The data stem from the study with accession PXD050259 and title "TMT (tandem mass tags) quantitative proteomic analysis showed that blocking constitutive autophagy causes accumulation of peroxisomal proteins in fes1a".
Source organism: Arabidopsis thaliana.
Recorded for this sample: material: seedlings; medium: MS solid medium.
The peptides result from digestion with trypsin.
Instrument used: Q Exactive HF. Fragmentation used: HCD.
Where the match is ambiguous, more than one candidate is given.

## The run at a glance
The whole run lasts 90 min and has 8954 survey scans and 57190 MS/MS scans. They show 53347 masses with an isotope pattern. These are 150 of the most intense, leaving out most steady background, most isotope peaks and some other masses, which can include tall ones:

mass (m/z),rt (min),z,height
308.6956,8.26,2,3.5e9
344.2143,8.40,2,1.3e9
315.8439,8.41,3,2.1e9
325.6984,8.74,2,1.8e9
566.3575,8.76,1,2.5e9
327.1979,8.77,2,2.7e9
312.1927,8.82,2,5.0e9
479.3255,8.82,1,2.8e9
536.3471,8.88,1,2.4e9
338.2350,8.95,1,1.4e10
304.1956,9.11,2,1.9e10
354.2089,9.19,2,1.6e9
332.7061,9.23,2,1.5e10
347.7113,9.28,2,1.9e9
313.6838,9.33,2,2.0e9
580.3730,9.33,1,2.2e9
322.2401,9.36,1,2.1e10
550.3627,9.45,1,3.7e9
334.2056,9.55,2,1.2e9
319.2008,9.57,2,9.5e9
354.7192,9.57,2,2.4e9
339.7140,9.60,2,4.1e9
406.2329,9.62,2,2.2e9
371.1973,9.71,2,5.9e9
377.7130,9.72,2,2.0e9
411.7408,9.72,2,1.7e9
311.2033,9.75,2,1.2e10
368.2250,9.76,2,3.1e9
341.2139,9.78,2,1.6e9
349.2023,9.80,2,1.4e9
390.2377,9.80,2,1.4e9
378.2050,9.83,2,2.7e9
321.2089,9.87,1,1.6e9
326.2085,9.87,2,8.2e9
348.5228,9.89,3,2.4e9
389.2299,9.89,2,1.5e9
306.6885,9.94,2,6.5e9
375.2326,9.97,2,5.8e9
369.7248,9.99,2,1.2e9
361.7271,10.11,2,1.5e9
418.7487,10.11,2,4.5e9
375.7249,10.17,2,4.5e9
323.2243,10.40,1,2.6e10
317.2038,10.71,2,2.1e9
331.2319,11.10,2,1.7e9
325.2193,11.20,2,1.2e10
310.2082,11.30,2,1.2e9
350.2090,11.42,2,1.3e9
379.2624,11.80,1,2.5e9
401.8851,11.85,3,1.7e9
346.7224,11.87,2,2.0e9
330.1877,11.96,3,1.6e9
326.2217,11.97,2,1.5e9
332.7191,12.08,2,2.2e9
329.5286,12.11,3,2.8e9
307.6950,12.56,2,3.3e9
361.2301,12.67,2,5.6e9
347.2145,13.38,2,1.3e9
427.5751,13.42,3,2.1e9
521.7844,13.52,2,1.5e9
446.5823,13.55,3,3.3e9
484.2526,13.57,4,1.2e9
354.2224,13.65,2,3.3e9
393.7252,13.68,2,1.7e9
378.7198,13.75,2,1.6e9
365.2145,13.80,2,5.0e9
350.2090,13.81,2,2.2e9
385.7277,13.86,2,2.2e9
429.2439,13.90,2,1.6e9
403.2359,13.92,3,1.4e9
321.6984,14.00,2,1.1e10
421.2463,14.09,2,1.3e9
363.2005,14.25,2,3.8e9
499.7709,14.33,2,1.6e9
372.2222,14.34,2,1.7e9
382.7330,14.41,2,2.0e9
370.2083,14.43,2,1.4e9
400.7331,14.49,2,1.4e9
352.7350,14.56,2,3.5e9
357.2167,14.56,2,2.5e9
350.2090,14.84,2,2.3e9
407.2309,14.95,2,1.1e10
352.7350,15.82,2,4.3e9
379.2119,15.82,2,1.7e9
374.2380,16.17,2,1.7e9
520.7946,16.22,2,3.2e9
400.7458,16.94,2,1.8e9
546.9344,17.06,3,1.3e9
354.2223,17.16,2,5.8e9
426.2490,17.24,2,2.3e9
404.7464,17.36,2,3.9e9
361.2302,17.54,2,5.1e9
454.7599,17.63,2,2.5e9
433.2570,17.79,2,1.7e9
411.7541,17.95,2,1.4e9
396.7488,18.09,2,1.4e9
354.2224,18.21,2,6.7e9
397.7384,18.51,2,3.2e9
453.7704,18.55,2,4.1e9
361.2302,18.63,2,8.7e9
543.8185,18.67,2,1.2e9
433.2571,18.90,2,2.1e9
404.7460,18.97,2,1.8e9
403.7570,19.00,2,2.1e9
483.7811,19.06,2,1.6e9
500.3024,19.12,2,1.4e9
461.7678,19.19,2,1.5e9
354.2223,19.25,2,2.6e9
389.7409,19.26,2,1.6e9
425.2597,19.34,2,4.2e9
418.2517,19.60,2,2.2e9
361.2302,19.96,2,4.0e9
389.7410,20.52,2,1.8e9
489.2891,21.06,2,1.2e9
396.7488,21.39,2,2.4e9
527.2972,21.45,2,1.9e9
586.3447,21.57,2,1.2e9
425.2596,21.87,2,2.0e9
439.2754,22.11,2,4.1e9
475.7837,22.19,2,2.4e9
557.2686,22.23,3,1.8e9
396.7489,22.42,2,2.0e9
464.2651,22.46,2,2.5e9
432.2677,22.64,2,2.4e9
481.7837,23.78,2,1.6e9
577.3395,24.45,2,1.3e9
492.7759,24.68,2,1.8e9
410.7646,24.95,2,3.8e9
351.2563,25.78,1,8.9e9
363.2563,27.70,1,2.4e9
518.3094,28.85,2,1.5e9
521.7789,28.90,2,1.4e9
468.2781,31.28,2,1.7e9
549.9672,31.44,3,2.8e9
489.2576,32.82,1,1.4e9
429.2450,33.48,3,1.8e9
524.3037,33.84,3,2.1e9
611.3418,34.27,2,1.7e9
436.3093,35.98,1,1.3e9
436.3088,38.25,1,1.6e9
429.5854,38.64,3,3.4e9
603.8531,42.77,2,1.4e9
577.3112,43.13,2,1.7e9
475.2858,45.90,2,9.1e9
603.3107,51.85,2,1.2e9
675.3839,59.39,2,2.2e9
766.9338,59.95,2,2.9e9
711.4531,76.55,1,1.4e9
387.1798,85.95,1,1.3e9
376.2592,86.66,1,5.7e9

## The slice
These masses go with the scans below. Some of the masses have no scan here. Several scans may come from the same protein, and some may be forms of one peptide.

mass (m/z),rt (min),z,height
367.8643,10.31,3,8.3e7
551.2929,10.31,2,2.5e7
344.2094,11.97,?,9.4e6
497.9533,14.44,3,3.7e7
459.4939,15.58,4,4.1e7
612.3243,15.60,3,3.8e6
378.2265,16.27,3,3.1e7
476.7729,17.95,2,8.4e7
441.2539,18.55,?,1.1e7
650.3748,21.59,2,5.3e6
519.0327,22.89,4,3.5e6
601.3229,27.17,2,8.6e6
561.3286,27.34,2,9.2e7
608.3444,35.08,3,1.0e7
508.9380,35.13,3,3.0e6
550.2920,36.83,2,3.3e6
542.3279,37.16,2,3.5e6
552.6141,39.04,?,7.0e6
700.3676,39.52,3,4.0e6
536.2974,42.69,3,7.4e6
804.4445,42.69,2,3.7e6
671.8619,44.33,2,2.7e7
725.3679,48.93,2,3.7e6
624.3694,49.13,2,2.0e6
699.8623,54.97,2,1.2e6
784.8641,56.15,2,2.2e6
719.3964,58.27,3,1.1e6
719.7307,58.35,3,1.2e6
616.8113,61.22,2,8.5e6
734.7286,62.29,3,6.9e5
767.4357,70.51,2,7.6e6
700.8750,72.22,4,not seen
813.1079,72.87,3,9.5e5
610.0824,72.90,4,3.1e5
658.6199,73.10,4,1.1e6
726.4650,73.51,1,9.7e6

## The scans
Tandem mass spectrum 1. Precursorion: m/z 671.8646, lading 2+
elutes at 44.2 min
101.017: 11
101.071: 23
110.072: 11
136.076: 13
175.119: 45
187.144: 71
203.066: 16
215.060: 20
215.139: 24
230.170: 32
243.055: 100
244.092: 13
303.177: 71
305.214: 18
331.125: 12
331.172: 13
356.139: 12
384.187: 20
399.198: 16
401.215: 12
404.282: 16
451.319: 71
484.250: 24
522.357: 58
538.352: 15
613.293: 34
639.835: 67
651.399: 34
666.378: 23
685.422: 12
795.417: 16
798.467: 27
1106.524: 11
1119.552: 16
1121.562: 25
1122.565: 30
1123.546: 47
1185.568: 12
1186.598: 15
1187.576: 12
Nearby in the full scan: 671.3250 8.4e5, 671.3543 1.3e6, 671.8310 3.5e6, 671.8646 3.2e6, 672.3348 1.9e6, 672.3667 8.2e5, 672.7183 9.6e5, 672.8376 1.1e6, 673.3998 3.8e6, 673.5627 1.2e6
Suggested sequence: no reliable match

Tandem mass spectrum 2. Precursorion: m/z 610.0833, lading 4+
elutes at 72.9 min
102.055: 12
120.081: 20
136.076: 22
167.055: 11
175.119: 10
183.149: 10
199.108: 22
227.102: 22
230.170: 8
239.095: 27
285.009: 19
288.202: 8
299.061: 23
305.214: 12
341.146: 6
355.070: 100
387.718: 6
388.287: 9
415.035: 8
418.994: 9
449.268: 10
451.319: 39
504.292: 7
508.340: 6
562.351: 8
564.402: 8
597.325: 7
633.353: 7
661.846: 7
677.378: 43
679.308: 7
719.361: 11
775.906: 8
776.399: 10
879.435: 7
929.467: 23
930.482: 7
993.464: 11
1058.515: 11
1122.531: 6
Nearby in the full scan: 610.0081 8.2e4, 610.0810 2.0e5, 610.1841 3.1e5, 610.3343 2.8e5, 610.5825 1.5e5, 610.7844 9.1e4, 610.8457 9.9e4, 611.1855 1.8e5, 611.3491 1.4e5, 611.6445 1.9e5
Suggested sequence: (+304.21)-GSIDPLLDEADIDRDGK(+304.21), probability 99%
Protein: Calcium-dependent protein kinase 28 (CPK28, Q9FKW4)
Labelled peaks:
102.055,imm E
305.214,tag ion
449.268,b2
451.319,y1
504.292,y6++
508.340,y2
562.351,b3
597.325,y8++
661.846,y9++
677.378,b4
719.361,y10++
775.906,y11++

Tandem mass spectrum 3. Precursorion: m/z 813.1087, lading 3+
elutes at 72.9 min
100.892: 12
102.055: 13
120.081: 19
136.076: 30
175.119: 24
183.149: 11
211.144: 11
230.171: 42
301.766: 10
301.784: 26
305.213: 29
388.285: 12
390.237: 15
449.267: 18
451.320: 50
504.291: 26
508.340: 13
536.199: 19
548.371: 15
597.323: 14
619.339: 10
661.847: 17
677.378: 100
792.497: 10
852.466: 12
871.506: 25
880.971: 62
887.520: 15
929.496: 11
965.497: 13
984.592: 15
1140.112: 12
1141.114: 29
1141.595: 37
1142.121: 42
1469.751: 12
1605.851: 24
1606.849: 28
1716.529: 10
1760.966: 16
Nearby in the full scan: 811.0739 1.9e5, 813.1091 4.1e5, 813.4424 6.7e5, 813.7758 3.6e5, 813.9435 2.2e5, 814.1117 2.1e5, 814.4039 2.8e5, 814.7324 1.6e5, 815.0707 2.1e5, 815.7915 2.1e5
The same neutral mass as scan 2, at another charge and at about the same time. Shared peaks include scan 2's b2, b4, y1, y2, y6++, y8++ and y9++.
Suggested sequence: (+304.21)-GSIDPLLDEADIDRDGK(+304.21), probability 99%
Protein: Calcium-dependent protein kinase 28 (CPK28, Q9FKW4)
Labelled peaks:
102.055,imm E
183.149,int PL-CO
211.144,int PL
305.213,tag ion
390.237,y4++
449.267,b2
451.320,y1
504.291,y6++
508.340,y2
597.323,y8++
661.847,y9++
677.378,b4
880.971,y13++
887.520,b6
965.497,b15++

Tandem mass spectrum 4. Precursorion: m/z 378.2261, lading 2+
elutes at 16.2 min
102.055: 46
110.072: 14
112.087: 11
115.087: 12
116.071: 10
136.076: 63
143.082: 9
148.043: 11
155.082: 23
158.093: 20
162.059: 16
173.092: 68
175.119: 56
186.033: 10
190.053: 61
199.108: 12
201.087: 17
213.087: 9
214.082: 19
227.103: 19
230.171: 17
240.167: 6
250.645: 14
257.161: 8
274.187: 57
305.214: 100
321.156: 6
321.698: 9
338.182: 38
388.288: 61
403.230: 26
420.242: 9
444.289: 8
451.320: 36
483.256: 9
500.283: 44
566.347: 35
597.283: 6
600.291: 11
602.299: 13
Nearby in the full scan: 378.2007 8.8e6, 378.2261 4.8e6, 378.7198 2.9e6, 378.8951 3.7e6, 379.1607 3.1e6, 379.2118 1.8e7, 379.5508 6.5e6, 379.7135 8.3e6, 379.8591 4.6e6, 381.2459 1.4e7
Suggested sequence: no peptide assigned

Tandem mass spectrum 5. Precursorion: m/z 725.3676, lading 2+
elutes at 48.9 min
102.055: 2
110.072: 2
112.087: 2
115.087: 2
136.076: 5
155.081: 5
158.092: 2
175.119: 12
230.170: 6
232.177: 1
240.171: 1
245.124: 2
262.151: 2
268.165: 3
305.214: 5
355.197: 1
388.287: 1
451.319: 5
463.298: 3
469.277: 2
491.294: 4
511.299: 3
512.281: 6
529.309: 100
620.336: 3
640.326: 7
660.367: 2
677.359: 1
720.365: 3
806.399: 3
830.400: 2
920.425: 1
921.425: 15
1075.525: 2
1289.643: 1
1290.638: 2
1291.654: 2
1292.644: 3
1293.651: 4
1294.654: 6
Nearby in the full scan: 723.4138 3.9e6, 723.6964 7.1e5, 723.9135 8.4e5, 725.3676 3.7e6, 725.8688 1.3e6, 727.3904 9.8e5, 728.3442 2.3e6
Suggested sequence: (+304.21)-WEGEDPGISR, probability 99%
Protein: Protein EMSY-LIKE 3 (EML3, F4K2F0)
Labelled peaks:
102.055,imm E
112.087,imm R-NH3
155.081,int PG
158.092,y1-NH3
175.119,y1
245.124,y2-NH3
262.151,y2
268.165,int PGI
305.214,tag ion
355.197,int PGIS
463.298,a1
491.294,b1
511.299,y5-H2O
512.281,y5-NH3
529.309,y5
620.336,b2
677.359,b3
806.399,b4
830.400,y8
921.425,b5

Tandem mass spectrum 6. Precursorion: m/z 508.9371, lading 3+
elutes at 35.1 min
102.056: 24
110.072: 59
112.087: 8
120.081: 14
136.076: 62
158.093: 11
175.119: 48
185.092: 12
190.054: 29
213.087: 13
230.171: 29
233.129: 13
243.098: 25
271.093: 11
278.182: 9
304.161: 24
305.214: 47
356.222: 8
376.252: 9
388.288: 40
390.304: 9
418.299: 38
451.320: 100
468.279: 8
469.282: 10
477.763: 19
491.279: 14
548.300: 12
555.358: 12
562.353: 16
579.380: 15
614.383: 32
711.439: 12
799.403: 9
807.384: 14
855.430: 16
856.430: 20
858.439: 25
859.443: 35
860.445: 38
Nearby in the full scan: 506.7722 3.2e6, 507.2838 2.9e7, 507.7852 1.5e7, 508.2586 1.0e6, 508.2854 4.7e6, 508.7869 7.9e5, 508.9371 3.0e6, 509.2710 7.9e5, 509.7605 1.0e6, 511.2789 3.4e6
Suggested sequence: (+304.21)-LHYTEEVSSR, probability 90%
Protein: WPP domain-interacting tail-anchored protein 2 (WIT2, A8MQR0)
Labelled peaks:
102.056,imm E
110.072,imm H
112.087,imm R-NH3
136.076,imm Y
158.093,y1-NH3
175.119,y1
278.182,b2++
305.214,tag ion
390.304,a1
418.299,b1
555.358,b2
807.384,y7

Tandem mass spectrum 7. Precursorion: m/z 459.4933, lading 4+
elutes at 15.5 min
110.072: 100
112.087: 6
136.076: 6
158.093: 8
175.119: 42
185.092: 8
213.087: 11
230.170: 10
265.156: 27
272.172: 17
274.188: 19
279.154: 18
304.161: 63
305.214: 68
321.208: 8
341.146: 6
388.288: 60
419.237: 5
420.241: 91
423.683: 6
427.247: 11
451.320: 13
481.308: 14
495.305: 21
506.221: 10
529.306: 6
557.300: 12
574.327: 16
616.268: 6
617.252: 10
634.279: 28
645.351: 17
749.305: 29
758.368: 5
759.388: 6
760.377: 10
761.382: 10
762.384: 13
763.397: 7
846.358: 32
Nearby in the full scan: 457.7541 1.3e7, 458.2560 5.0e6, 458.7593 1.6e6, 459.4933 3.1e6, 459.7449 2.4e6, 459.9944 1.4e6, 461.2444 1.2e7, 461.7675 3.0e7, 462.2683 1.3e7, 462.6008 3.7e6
Suggested sequence: (+304.21)-DHK(+304.21)PDQSDER, probability 99%
Protein: Probable protein phosphatase 2C 59 (WIN2, Q8RXV3) (or a close relative)
Labelled peaks:
110.072,imm H
112.087,imm R-NH3
158.093,y1-NH3
175.119,y1
185.092,int PD-CO
213.087,int PD
279.154,b2++
304.161,y2
305.214,tag ion
341.146,int PDQ
420.241,b1
423.683,y7++
495.305,b3++
506.221,y4
529.306,a2
557.300,b2
616.268,y5-H2O
617.252,y5-NH3
634.279,y5
749.305,y6
846.358,y7

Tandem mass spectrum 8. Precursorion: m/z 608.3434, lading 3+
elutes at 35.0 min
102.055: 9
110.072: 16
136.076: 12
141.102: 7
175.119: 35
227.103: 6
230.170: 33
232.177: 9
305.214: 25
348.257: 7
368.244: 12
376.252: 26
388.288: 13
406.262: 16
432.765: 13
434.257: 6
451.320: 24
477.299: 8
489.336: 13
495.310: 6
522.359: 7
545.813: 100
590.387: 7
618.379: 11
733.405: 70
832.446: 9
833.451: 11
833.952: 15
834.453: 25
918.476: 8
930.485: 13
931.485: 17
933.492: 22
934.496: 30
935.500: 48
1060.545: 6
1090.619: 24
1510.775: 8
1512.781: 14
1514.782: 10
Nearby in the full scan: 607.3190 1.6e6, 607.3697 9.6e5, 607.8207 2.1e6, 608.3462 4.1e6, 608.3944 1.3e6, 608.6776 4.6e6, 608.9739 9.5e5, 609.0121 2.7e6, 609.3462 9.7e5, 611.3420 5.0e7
Suggested sequence: (+304.21)-AIEDPEEGAK(+304.21)R, probability 99%
Protein: Probable protein phosphatase 2C 59 (WIN2, Q8RXV3)
Labelled peaks:
102.055,imm E
175.119,y1
227.103,int PE
305.214,tag ion
348.257,a1
368.244,y4++
376.252,b1
432.765,y5++
489.336,b2
545.813,y7++
590.387,a3
618.379,b3
733.405,b4
1090.619,y7

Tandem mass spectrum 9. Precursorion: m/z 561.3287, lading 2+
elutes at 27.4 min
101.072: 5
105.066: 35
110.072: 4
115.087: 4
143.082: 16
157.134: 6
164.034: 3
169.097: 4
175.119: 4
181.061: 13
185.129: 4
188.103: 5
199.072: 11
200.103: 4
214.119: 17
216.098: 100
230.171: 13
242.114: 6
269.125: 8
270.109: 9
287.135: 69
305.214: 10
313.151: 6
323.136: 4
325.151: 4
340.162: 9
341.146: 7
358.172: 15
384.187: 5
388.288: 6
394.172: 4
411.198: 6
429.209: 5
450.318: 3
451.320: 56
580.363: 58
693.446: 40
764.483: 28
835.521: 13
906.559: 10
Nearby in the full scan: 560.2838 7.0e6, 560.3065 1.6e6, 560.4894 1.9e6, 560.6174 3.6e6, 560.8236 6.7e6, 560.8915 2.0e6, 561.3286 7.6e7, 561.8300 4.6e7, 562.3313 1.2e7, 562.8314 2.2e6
Suggested sequence: SQAAALEK(+304.21), probability 99%
Protein: Malate dehydrogenase 1, cytoplasmic (MDH1, P93819)
Labelled peaks:
101.072,imm Q
115.087,int AA-CO
143.082,int AA
157.134,int AL-CO
185.129,int AL
188.103,a2
199.072,b2-NH3
200.103,int QA
214.119,int AAA
216.098,b2
269.125,b3-H2O
270.109,b3-NH3
287.135,b3
305.214,tag ion
340.162,b4-H2O
341.146,b4-NH3
358.172,b4
411.198,b5-H2O
429.209,b5
451.320,y1
580.363,y2
693.446,y3
764.483,y4
835.521,y5
906.559,y6

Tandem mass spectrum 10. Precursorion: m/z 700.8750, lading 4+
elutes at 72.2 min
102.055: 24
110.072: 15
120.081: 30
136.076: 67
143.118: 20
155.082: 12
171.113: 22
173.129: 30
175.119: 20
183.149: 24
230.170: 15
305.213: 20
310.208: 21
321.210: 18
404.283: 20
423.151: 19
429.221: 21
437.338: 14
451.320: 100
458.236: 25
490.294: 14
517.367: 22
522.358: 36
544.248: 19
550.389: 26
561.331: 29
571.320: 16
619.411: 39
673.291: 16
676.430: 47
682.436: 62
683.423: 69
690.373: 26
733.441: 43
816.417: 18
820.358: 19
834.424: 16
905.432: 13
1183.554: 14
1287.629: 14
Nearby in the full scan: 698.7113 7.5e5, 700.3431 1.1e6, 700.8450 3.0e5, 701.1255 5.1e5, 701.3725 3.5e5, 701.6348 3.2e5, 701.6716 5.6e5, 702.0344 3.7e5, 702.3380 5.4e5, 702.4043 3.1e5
Suggested sequence: (+304.21)-NAAEGTYDAVIVDSSDPIGPAK(+304.21) as its M+2 isotope, probability 90%
Protein: Spermidine synthase 2 (SPDSYN2, O48661)
Labelled peaks:
102.055,imm E
136.076,imm Y
305.213,tag ion
310.208,y3++
451.320,y1
490.294,b2
522.358,y2
561.331,b3
619.411,y3
676.430,y4
690.373,b4

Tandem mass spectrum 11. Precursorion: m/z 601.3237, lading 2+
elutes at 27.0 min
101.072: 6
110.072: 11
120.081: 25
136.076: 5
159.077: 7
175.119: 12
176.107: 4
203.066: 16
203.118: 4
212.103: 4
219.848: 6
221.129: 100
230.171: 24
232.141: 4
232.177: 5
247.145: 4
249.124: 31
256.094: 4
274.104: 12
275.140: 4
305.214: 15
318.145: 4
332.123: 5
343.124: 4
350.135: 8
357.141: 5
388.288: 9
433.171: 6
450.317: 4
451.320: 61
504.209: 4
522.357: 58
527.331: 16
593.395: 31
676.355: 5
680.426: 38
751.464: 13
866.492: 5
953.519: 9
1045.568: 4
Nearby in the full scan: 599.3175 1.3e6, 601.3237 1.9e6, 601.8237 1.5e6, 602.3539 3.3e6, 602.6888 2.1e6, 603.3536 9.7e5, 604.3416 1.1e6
Suggested sequence: TFSDASAAK(+304.21), probability 99%
Protein: Phosphoribosylamine--glycine ligase, chloroplastic (PUR2, P52420)
Labelled peaks:
120.081,imm F
159.077,int AS
203.066,int SD
221.129,a2
249.124,b2
256.094,int SDA-H2O
274.104,int SDA
305.214,tag ion
318.145,b3-H2O
332.123,int FSD-H2O
350.135,int FSD
433.171,b4-H2O
451.320,y1
504.209,b5-H2O
522.357,y2
593.395,y3
680.426,y4
751.464,y5
866.492,y6
953.519,y7

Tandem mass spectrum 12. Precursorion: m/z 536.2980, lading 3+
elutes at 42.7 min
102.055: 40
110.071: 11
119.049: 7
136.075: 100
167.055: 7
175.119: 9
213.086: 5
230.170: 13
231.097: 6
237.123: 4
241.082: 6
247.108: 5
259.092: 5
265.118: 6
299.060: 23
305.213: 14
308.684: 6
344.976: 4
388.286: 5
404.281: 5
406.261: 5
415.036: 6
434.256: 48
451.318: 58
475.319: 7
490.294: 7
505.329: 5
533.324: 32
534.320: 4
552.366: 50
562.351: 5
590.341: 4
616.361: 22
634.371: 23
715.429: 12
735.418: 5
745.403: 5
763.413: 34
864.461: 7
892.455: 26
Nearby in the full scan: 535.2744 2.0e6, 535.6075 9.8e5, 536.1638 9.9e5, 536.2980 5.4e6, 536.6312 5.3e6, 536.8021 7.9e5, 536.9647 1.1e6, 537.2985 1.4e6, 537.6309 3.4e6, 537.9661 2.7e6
Suggested sequence: (+304.21)-EVTEEYTK(+304.21), probability 98%
Protein: Probable flavonol synthase 5 (FLS5, Q9FFQ4)
Labelled peaks:
102.055,imm E
136.075,imm Y
213.086,int TE-H2O
231.097,int TE
237.123,int YT-CO
241.082,int EE-H2O
247.108,int YT-H2O
259.092,int EE
265.118,int YT
305.213,tag ion
406.261,a1
434.256,b1
451.318,y1
505.329,a2
533.324,b2
552.366,y2
616.361,b3-H2O
634.371,b3
715.429,y3
735.418,a4
745.403,b4-H2O
763.413,b4
864.461,a5
892.455,b5

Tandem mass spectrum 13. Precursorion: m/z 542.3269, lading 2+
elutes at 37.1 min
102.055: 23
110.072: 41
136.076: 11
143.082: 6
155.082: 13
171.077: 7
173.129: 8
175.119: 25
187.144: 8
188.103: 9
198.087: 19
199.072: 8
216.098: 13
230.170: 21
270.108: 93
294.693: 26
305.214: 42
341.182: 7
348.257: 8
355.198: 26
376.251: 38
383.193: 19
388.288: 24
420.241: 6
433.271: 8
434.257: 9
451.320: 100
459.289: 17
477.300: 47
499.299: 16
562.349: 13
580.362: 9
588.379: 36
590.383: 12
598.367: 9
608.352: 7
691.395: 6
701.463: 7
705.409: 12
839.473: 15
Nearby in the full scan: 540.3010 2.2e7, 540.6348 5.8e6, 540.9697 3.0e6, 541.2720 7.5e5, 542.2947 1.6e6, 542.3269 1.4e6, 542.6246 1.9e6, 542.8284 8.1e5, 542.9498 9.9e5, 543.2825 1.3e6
Suggested sequence: not identified

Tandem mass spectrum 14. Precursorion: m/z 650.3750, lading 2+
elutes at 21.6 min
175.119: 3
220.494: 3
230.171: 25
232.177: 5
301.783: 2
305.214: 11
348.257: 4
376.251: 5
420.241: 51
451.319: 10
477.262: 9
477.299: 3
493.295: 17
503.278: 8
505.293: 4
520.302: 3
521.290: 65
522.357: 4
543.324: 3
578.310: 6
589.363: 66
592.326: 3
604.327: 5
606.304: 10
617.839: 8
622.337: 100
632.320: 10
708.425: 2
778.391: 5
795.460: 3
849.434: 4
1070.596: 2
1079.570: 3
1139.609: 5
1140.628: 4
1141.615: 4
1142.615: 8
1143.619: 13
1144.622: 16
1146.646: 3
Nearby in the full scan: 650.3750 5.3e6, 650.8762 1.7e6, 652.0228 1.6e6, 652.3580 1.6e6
Suggested sequence: (+304.21)-AESGEAK(+304.21), probability 70% / none of these, probability 30%
Protein: WPP domain-interacting tail-anchored protein 2 (WIT2, A8MQR0), if the peptide is right
Labelled peaks:
305.214,tag ion
348.257,a1
376.251,b1
451.319,y1
477.299,a2
505.293,b2
522.357,y2
592.326,b3
708.425,y4
778.391,b5
795.460,y5
849.434,b6

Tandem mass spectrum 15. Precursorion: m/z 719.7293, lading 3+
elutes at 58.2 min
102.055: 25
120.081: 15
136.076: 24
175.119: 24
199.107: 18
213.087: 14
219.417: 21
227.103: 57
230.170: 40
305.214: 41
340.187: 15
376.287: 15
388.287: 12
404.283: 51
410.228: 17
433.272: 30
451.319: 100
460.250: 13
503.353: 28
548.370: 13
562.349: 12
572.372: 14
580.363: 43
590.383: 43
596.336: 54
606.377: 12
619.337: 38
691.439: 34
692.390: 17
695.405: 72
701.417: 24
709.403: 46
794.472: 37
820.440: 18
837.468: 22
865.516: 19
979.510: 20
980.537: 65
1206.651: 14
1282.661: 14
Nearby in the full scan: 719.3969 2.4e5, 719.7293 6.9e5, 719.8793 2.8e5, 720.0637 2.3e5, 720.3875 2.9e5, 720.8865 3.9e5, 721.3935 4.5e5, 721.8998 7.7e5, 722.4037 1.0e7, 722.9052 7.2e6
Suggested sequence: (+304.21)-QYVVADPEIQEEK(+304.21) as its M+1 isotope, probability 99%
Protein: Probable protein phosphatase 2C 59 (WIN2, Q8RXV3) (or a close relative)
Labelled peaks:
102.055,imm E
136.076,imm Y
199.107,int PE-CO
213.087,int DP
227.103,int PE
305.214,tag ion
340.187,int PEI
410.228,y4-H2O++
433.272,b1
451.319,y1
562.349,y2-H2O
580.363,y2
596.336,b2
695.405,b3
709.403,y3
794.472,b4
820.440,y4-NH3
837.468,y4
865.516,b5
980.537,b6

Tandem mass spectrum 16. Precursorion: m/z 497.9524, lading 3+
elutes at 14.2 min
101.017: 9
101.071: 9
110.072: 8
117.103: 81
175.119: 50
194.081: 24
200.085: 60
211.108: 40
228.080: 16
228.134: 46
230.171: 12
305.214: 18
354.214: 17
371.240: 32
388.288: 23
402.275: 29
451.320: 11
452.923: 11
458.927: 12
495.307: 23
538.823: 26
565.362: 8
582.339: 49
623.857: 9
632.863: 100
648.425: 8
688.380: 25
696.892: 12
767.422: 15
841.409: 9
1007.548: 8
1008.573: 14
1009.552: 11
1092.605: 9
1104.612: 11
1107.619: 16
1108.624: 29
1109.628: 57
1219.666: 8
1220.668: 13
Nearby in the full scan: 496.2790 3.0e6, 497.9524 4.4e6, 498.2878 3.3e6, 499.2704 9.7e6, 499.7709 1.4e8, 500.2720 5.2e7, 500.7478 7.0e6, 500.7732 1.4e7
Suggested sequence: VQTSSGEK(+304.21)PVR, probability 99%
Protein: Malate dehydrogenase 1, cytoplasmic (MDH1, P93819)
Labelled peaks:
101.071,imm Q
175.119,y1
211.108,b2-NH3
228.134,b2
305.214,tag ion
354.214,y3-NH3
371.240,y3
402.275,y4++
495.307,y6++
538.823,y7++
582.339,y8++
623.857,y9-H2O++
632.863,y9++
688.380,y10-NH3++
696.892,y10++

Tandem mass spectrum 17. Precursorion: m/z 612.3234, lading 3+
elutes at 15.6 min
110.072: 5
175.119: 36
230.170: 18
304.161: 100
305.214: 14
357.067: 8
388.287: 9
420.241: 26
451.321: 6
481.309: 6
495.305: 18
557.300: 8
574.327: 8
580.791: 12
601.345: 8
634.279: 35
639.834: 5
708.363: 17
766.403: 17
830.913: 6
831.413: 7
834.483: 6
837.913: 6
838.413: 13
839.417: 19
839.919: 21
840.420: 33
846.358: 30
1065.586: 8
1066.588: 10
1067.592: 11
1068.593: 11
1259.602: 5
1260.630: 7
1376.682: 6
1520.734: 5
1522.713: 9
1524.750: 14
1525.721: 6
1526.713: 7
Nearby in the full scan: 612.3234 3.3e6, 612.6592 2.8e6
The same neutral mass as scan 7, at another charge and at about the same time. Shared peaks include that scan's b1, b2, b3++, y1, y2, y5 and y7.
Suggested sequence: (+304.21)-DHK(+304.21)PDQSDER, probability 99%
Protein: Probable protein phosphatase 2C 59 (WIN2, Q8RXV3) (or a close relative)
Labelled peaks:
110.072,imm H
175.119,y1
304.161,y2
305.214,tag ion
420.241,b1
495.305,b3++
557.300,b2
601.345,b5++
634.279,y5
639.834,y8++
708.363,y9++
766.403,b8++
846.358,y7

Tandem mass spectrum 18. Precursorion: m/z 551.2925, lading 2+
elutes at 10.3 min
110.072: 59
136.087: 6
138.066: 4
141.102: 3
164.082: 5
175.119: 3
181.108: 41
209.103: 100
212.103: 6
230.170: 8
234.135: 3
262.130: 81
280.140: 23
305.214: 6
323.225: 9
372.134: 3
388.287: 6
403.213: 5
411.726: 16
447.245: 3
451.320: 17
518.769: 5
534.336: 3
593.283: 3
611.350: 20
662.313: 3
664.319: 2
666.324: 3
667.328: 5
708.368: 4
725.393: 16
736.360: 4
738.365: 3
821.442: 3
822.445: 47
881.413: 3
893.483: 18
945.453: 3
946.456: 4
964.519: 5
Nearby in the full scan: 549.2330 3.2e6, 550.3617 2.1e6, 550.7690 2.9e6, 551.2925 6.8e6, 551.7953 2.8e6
Suggested sequence: HAAPNC(+57.02)K(+304.21), probability 99%
Protein: Malate dehydrogenase 1, cytoplasmic (MDH1, P93819) (or a close relative)
Labelled peaks:
110.072,imm H
181.108,a2
209.103,b2
212.103,int PN
262.130,b3-H2O
280.140,b3
305.214,tag ion
372.134,int PNC(+57.02)
403.213,y4-NH3++
411.726,y4++
447.245,y5++
451.320,y1
611.350,y2
708.368,y3-NH3
725.393,y3
822.445,y4
893.483,y5
964.519,y6

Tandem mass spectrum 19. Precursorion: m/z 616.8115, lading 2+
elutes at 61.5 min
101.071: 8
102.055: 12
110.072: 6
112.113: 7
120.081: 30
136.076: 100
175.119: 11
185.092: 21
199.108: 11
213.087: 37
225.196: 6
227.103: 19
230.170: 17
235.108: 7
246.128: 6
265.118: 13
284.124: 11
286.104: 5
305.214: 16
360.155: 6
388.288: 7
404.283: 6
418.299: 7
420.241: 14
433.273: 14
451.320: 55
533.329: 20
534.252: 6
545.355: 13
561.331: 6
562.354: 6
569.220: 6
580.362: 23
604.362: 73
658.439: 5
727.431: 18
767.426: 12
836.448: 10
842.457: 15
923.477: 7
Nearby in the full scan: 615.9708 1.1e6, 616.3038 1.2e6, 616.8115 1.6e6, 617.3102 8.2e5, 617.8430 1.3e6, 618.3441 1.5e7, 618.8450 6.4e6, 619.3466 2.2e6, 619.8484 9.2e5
Suggested sequence: unknown

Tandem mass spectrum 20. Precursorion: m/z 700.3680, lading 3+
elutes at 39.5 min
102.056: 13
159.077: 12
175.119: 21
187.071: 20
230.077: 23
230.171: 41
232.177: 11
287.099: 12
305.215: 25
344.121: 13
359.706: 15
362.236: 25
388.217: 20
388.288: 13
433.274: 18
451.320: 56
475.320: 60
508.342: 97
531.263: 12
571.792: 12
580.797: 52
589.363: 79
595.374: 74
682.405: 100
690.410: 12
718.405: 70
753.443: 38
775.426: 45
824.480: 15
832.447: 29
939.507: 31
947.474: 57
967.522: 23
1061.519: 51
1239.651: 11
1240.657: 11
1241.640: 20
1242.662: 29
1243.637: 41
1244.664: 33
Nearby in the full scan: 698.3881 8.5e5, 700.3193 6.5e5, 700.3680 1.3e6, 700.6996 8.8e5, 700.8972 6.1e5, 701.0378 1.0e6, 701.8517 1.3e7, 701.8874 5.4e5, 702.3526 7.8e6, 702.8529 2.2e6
Suggested sequence: (+304.21)-GLNEGGDNVDAASSGK(+304.21), probability 99%
Protein: SART-1 family protein DOT2 (DOT2, Q9LFE0)
Labelled peaks:
102.056,imm E
159.077,int AS
187.071,int EG
230.077,int DN
287.099,int GDN
305.215,tag ion
344.121,int GGDN
362.236,b1
451.320,y1
475.320,b2
508.342,y2
589.363,b3
595.374,y3
682.405,y4
690.410,a4
718.405,b4
753.443,y5
775.426,b5
824.480,y6
832.447,b6
939.507,y7
947.474,b7
1061.519,b8

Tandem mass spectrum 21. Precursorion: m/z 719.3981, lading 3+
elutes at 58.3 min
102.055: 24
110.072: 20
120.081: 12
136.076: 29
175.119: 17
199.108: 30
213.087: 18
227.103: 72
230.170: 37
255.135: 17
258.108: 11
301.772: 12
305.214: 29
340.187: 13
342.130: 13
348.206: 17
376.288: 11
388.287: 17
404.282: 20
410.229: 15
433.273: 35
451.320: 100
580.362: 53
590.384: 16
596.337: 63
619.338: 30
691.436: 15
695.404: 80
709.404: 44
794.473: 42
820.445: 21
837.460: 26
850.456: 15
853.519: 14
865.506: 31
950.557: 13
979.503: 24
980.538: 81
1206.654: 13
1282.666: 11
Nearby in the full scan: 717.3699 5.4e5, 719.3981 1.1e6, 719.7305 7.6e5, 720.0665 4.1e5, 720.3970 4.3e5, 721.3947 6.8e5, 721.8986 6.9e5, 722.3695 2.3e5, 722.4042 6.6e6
Suggested sequence: (+304.21)-QYVVADPEIQEEK(+304.21), probability 99%
Protein: Probable protein phosphatase 2C 59 (WIN2, Q8RXV3) (or a close relative)
Labelled peaks:
102.055,imm E
136.076,imm Y
199.108,int PE-CO
213.087,int DP
227.103,int PE
258.108,int QE
305.214,tag ion
340.187,int PEI
342.130,int DPE
410.229,y4-H2O++
433.273,b1
451.320,y1
580.362,y2
596.337,b2
695.404,b3
709.404,y3
794.473,b4
820.445,y4-NH3
837.460,y4
865.506,b5
950.557,y5
980.538,b6

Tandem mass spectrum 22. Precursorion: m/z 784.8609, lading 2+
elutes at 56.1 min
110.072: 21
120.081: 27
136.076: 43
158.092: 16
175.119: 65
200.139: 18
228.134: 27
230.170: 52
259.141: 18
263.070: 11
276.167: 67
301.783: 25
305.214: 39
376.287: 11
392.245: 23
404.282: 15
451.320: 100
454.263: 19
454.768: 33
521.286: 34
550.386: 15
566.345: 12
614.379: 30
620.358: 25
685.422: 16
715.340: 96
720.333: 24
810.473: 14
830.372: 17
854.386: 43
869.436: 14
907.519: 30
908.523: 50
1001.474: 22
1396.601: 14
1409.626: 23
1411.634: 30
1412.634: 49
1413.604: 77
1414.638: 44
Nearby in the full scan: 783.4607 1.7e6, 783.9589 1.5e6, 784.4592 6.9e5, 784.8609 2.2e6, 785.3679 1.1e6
Suggested sequence: (+304.21)-SSMEDFYETR, probability 90%
Protein: Probable protein phosphatase 2C 59 (WIN2, Q8RXV3)
Labelled peaks:
120.081,imm F
136.076,imm Y
158.092,y1-NH3
175.119,y1
259.141,y2-NH3
276.167,y2
305.214,tag ion
392.245,b1
715.340,y5
830.372,y6
854.386,b5
1001.474,b6

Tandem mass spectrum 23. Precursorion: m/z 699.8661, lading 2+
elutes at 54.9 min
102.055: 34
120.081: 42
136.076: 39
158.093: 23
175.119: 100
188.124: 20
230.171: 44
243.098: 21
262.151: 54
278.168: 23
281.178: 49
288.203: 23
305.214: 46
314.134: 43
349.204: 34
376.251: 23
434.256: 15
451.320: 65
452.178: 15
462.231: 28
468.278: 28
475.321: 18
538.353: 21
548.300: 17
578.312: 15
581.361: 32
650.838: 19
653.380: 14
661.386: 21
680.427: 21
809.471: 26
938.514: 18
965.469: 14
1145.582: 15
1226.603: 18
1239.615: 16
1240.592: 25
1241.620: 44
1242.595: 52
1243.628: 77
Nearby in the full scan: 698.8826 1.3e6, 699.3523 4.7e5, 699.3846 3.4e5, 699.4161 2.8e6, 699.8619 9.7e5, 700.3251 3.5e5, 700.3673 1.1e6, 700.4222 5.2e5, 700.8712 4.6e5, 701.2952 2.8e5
Suggested sequence: (+304.21)-ENLFEAESR, probability 99%
Protein: WPP domain-interacting tail-anchored protein 2 (WIT2, A8MQR0)
Labelled peaks:
102.055,imm E
120.081,imm F
158.093,y1-NH3
175.119,y1
262.151,y2
305.214,tag ion
434.256,b1
462.231,y4
548.300,b2
661.386,b3
965.469,y8

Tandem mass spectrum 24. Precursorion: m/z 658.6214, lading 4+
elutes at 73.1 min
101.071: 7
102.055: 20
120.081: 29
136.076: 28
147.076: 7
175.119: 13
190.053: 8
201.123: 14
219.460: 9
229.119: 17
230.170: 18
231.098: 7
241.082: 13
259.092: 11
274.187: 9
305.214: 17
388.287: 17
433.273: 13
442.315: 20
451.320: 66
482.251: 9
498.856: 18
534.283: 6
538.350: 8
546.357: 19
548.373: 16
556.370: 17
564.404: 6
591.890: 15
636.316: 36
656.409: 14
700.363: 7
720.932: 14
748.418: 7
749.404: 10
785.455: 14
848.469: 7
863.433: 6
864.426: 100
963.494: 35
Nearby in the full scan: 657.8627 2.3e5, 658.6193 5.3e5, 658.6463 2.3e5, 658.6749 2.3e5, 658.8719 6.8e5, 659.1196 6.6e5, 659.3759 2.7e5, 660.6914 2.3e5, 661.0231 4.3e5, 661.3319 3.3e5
Suggested sequence: (+304.21)-SEDLDVVEEEADLK(+304.21)K(+304.21), probability 99%
Protein: DEAD-box ATP-dependent RNA helicase 42 (RH42, Q8H0U8)
Labelled peaks:
102.055,imm E
201.123,int DL-CO
229.119,int DL
231.098,int EE-CO
241.082,int EE-H2O
259.092,int EE
305.214,tag ion
442.315,y2++
451.320,y1
498.856,y3++
556.370,y4++
591.890,y5++
636.316,b3
656.409,y6++
720.932,y7++
749.404,b4
785.455,y8++
864.426,b5
963.494,b6

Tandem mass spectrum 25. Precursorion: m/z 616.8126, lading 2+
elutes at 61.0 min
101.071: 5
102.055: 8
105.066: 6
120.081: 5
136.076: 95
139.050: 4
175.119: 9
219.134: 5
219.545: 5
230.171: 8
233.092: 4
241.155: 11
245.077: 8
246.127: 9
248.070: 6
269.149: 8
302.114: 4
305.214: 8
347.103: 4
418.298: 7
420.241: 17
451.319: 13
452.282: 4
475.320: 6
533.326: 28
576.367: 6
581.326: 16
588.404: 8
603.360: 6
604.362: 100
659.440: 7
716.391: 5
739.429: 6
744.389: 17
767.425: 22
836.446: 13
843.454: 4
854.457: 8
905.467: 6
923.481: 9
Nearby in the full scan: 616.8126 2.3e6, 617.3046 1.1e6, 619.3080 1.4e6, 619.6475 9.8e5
Suggested sequence: (+304.21)-DLAYSC(+57.02)LS, probability 85% / none of these, probability 15%
Protein: Malate dehydrogenase 1, cytoplasmic (MDH1, P93819) (or a close relative)
Labelled peaks:
136.076,imm Y
219.134,y2
248.070,int SC(+57.02)
305.214,tag ion
420.241,b1
533.326,b2
576.367,a3
604.362,b3
739.429,a4
767.425,b4
836.446,b5-H2O
854.457,b5

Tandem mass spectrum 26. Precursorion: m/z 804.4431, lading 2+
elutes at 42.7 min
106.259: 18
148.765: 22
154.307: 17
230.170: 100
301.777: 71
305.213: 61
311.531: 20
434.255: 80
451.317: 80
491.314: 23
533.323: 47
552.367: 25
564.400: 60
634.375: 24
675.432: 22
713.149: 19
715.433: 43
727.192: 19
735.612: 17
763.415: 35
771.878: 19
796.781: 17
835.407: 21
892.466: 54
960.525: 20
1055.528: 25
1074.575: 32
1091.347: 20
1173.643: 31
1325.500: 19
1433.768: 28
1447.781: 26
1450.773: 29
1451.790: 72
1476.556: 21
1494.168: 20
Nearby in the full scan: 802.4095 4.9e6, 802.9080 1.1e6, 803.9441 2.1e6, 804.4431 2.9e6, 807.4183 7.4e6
Suggested sequence: (+304.21)-EVTEEYTK(+304.21) as its M+1 isotope, probability 99%
Protein: Probable flavonol synthase 5 (FLS5, Q9FFQ4)
Labelled peaks:
305.213,tag ion
434.255,b1
451.317,y1
533.323,b2
552.367,y2
634.375,b3
715.433,y3
763.415,b4
892.466,b5
1055.528,b6
1074.575,y6
1173.643,y7

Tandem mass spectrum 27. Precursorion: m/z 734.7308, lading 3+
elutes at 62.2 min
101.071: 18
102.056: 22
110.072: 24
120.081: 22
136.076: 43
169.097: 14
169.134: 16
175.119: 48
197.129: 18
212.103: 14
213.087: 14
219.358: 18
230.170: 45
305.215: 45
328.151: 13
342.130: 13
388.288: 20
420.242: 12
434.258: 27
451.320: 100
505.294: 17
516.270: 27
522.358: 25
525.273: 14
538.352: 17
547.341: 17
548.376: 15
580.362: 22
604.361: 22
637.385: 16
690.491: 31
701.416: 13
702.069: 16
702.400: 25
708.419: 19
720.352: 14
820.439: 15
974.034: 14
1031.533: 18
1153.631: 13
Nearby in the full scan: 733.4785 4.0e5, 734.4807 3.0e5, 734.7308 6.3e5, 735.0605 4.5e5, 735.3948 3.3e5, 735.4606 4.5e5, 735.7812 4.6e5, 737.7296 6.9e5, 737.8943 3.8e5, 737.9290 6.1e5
Suggested sequence: (+304.21)-AEVESQTIAMEADAK(+304.21) as its M+1 isotope, probability 98%
Protein: Filament-like plant protein 1 (FPP1, Q9CAP9)
Labelled peaks:
101.071,imm Q
102.056,imm E
305.215,tag ion
451.320,y1
505.294,b2
522.358,y2
604.361,b3
637.385,y3
708.419,y4
820.439,b5
1031.533,b7-H2O

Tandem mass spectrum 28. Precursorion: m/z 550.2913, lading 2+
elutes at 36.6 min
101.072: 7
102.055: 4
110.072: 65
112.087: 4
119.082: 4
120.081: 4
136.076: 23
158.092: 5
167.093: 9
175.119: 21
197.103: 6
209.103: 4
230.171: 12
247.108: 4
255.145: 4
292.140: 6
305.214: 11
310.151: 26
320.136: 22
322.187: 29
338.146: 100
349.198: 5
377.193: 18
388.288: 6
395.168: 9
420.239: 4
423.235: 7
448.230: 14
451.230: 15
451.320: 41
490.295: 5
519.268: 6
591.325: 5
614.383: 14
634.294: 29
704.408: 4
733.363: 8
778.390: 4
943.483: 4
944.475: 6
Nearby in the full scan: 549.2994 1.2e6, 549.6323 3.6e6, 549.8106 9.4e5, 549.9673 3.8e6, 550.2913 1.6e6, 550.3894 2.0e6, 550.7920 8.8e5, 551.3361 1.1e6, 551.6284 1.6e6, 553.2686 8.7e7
Suggested sequence: (+304.21)-VGDSDFR, probability 35% / none of these, probability 65%
Protein: Phospholipase A1-IIgamma (DSEL, O49523), if the peptide is right
Labelled peaks:
112.087,imm R-NH3
120.081,imm F
158.092,y1-NH3
175.119,y1
305.214,tag ion
320.136,y5++
322.187,y2
778.390,b5

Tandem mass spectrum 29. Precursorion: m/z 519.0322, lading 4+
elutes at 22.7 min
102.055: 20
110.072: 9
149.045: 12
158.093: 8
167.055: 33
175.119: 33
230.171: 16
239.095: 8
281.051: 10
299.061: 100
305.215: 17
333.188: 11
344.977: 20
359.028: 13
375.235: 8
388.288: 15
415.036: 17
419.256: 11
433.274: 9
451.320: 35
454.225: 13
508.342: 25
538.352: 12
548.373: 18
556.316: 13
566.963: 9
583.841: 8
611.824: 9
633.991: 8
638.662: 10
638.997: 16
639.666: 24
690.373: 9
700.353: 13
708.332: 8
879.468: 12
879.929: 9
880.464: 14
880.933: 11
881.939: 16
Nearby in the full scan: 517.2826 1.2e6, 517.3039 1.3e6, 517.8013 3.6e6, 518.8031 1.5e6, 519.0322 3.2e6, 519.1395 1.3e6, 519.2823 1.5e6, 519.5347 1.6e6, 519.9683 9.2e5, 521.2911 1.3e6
Suggested sequence: (+304.21)-SRDEDTEK(+304.21)EISR, probability 90%
Protein: SART-1 family protein DOT2 (DOT2, Q9LFE0)
Labelled peaks:
102.055,imm E
158.093,y1-NH3
175.119,y1
305.215,tag ion
375.235,y3
454.225,b5++
566.963,b9+++
583.841,y7++

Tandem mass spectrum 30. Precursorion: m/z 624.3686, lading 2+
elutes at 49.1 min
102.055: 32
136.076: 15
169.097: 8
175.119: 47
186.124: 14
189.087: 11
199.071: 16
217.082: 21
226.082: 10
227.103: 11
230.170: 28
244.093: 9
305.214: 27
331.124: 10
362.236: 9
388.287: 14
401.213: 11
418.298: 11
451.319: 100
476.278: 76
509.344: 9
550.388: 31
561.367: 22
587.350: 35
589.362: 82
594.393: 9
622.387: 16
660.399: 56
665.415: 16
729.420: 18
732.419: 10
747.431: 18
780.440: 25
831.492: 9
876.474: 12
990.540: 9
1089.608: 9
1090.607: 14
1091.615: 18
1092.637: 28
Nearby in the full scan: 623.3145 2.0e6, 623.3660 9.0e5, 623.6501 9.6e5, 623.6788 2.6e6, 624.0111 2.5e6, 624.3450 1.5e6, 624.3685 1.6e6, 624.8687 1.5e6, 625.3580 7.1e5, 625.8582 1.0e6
Suggested sequence: (+304.21)-IQDAVIER, probability 85% / none of these, probability 15%
Protein: Filament-like plant protein 1 (FPP1, Q9CAP9)
Labelled peaks:
102.055,imm E
175.119,y1
305.214,tag ion
418.298,b1
587.350,y5
732.419,b4
831.492,b5
Looks chimeric with: (+304.21)-GNLASENVDDVK(+304.21) (3+, m/z 623.68): y1 451.319, b2 476.278, y2 550.388, b3 589.362, b4 660.399, y3 665.415, b5 747.431, y4 780.440, b6 876.474

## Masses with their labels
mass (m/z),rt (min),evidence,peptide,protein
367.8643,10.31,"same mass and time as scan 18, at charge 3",HAAPNC(+57.02)K(+304.21),MDH1 (or a close relative)
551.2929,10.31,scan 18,HAAPNC(+57.02)K(+304.21),MDH1 (or a close relative)
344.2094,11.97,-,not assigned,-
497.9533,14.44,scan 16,VQTSSGEK(+304.21)PVR,MDH1
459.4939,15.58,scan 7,(+304.21)-DHK(+304.21)PDQSDER,WIN2 (or a close relative)
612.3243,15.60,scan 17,(+304.21)-DHK(+304.21)PDQSDER,WIN2 (or a close relative)
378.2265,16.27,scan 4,not assigned,-
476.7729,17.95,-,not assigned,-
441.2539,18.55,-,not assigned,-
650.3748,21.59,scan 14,(+304.21)-AESGEAK(+304.21) (uncertain),"WIT2, if the peptide is right"
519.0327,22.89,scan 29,(+304.21)-SRDEDTEK(+304.21)EISR,DOT2
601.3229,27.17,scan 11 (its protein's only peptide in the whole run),TFSDASAAK(+304.21),PUR2 (rests on one peptide)
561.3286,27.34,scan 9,SQAAALEK(+304.21),MDH1
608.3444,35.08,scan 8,(+304.21)-AIEDPEEGAK(+304.21)R,WIN2
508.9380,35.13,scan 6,(+304.21)-LHYTEEVSSR,WIT2
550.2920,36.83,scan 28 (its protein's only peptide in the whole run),(+304.21)-VGDSDFR (only a guess),"DSEL, if the peptide is right (rests on one peptide)"
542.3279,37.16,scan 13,not assigned,-
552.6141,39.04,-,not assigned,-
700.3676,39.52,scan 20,(+304.21)-GLNEGGDNVDAASSGK(+304.21),DOT2
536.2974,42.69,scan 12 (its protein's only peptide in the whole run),(+304.21)-EVTEEYTK(+304.21),FLS5 (rests on one peptide)
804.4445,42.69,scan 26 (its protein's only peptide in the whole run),(+304.21)-EVTEEYTK(+304.21) as its M+1 isotope,FLS5 (rests on one peptide)
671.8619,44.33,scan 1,not assigned,-
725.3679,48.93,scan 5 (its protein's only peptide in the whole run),(+304.21)-WEGEDPGISR,EML3 (rests on one peptide)
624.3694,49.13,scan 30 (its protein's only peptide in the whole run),(+304.21)-IQDAVIER,FPP1 (rests on one peptide)
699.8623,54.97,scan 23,(+304.21)-ENLFEAESR,WIT2
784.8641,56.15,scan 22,(+304.21)-SSMEDFYETR,WIN2
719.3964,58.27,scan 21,(+304.21)-QYVVADPEIQEEK(+304.21),WIN2 (or a close relative)
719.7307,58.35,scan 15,(+304.21)-QYVVADPEIQEEK(+304.21) as its M+1 isotope,WIN2 (or a close relative)
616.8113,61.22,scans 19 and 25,(+304.21)-DLAYSC(+57.02)LS,MDH1 (or a close relative)
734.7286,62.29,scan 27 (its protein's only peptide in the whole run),(+304.21)-AEVESQTIAMEADAK(+304.21) as its M+1 isotope,FPP1 (rests on one peptide)
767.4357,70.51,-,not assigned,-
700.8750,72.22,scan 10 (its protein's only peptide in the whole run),(+304.21)-NAAEGTYDAVIVDSSDPIGPAK(+304.21) as its M+2 isotope,SPDSYN2 (rests on one peptide)
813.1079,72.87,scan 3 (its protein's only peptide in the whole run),(+304.21)-GSIDPLLDEADIDRDGK(+304.21),CPK28 (rests on one peptide)
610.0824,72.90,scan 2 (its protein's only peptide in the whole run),(+304.21)-GSIDPLLDEADIDRDGK(+304.21),CPK28 (rests on one peptide)
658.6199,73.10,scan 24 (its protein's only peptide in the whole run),(+304.21)-SEDLDVVEEEADLK(+304.21)K(+304.21),RH42 (rests on one peptide)
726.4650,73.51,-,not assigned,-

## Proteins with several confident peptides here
- Scans 6 and 23: 2 peptides of WPP domain-interacting tail-anchored protein 2 (WIT2, A8MQR0). These scans cover residues 216-225 and 357-365 of its 627 residues. Scan 14 may belong here too.
- Scans 7, 8, 15, 17, 21 and 22: 4 peptides of Probable protein phosphatase 2C 59 (WIN2, Q8RXV3). These scans cover residues 44-53, 162-171, 206-218 and 248-258 of its 311 residues. 2 of the peptides could also come from a close relative.
- Scans 9, 16, 18 and 25: 4 peptides of Malate dehydrogenase 1, cytoplasmic (MDH1, P93819). These scans cover residues 112-126, 201-211 and 325-332 of its 332 residues. 2 of the peptides could also come from a close relative.
- Scans 20 and 29: 2 peptides of SART-1 family protein DOT2 (DOT2, Q9LFE0). These scans cover residues 69-80 and 156-171 of its 820 residues.
- Scans 27 and 30: 2 peptides of Filament-like plant protein 1 (FPP1, Q9CAP9). These scans cover residues 150-157 and 587-601 of its 779 residues.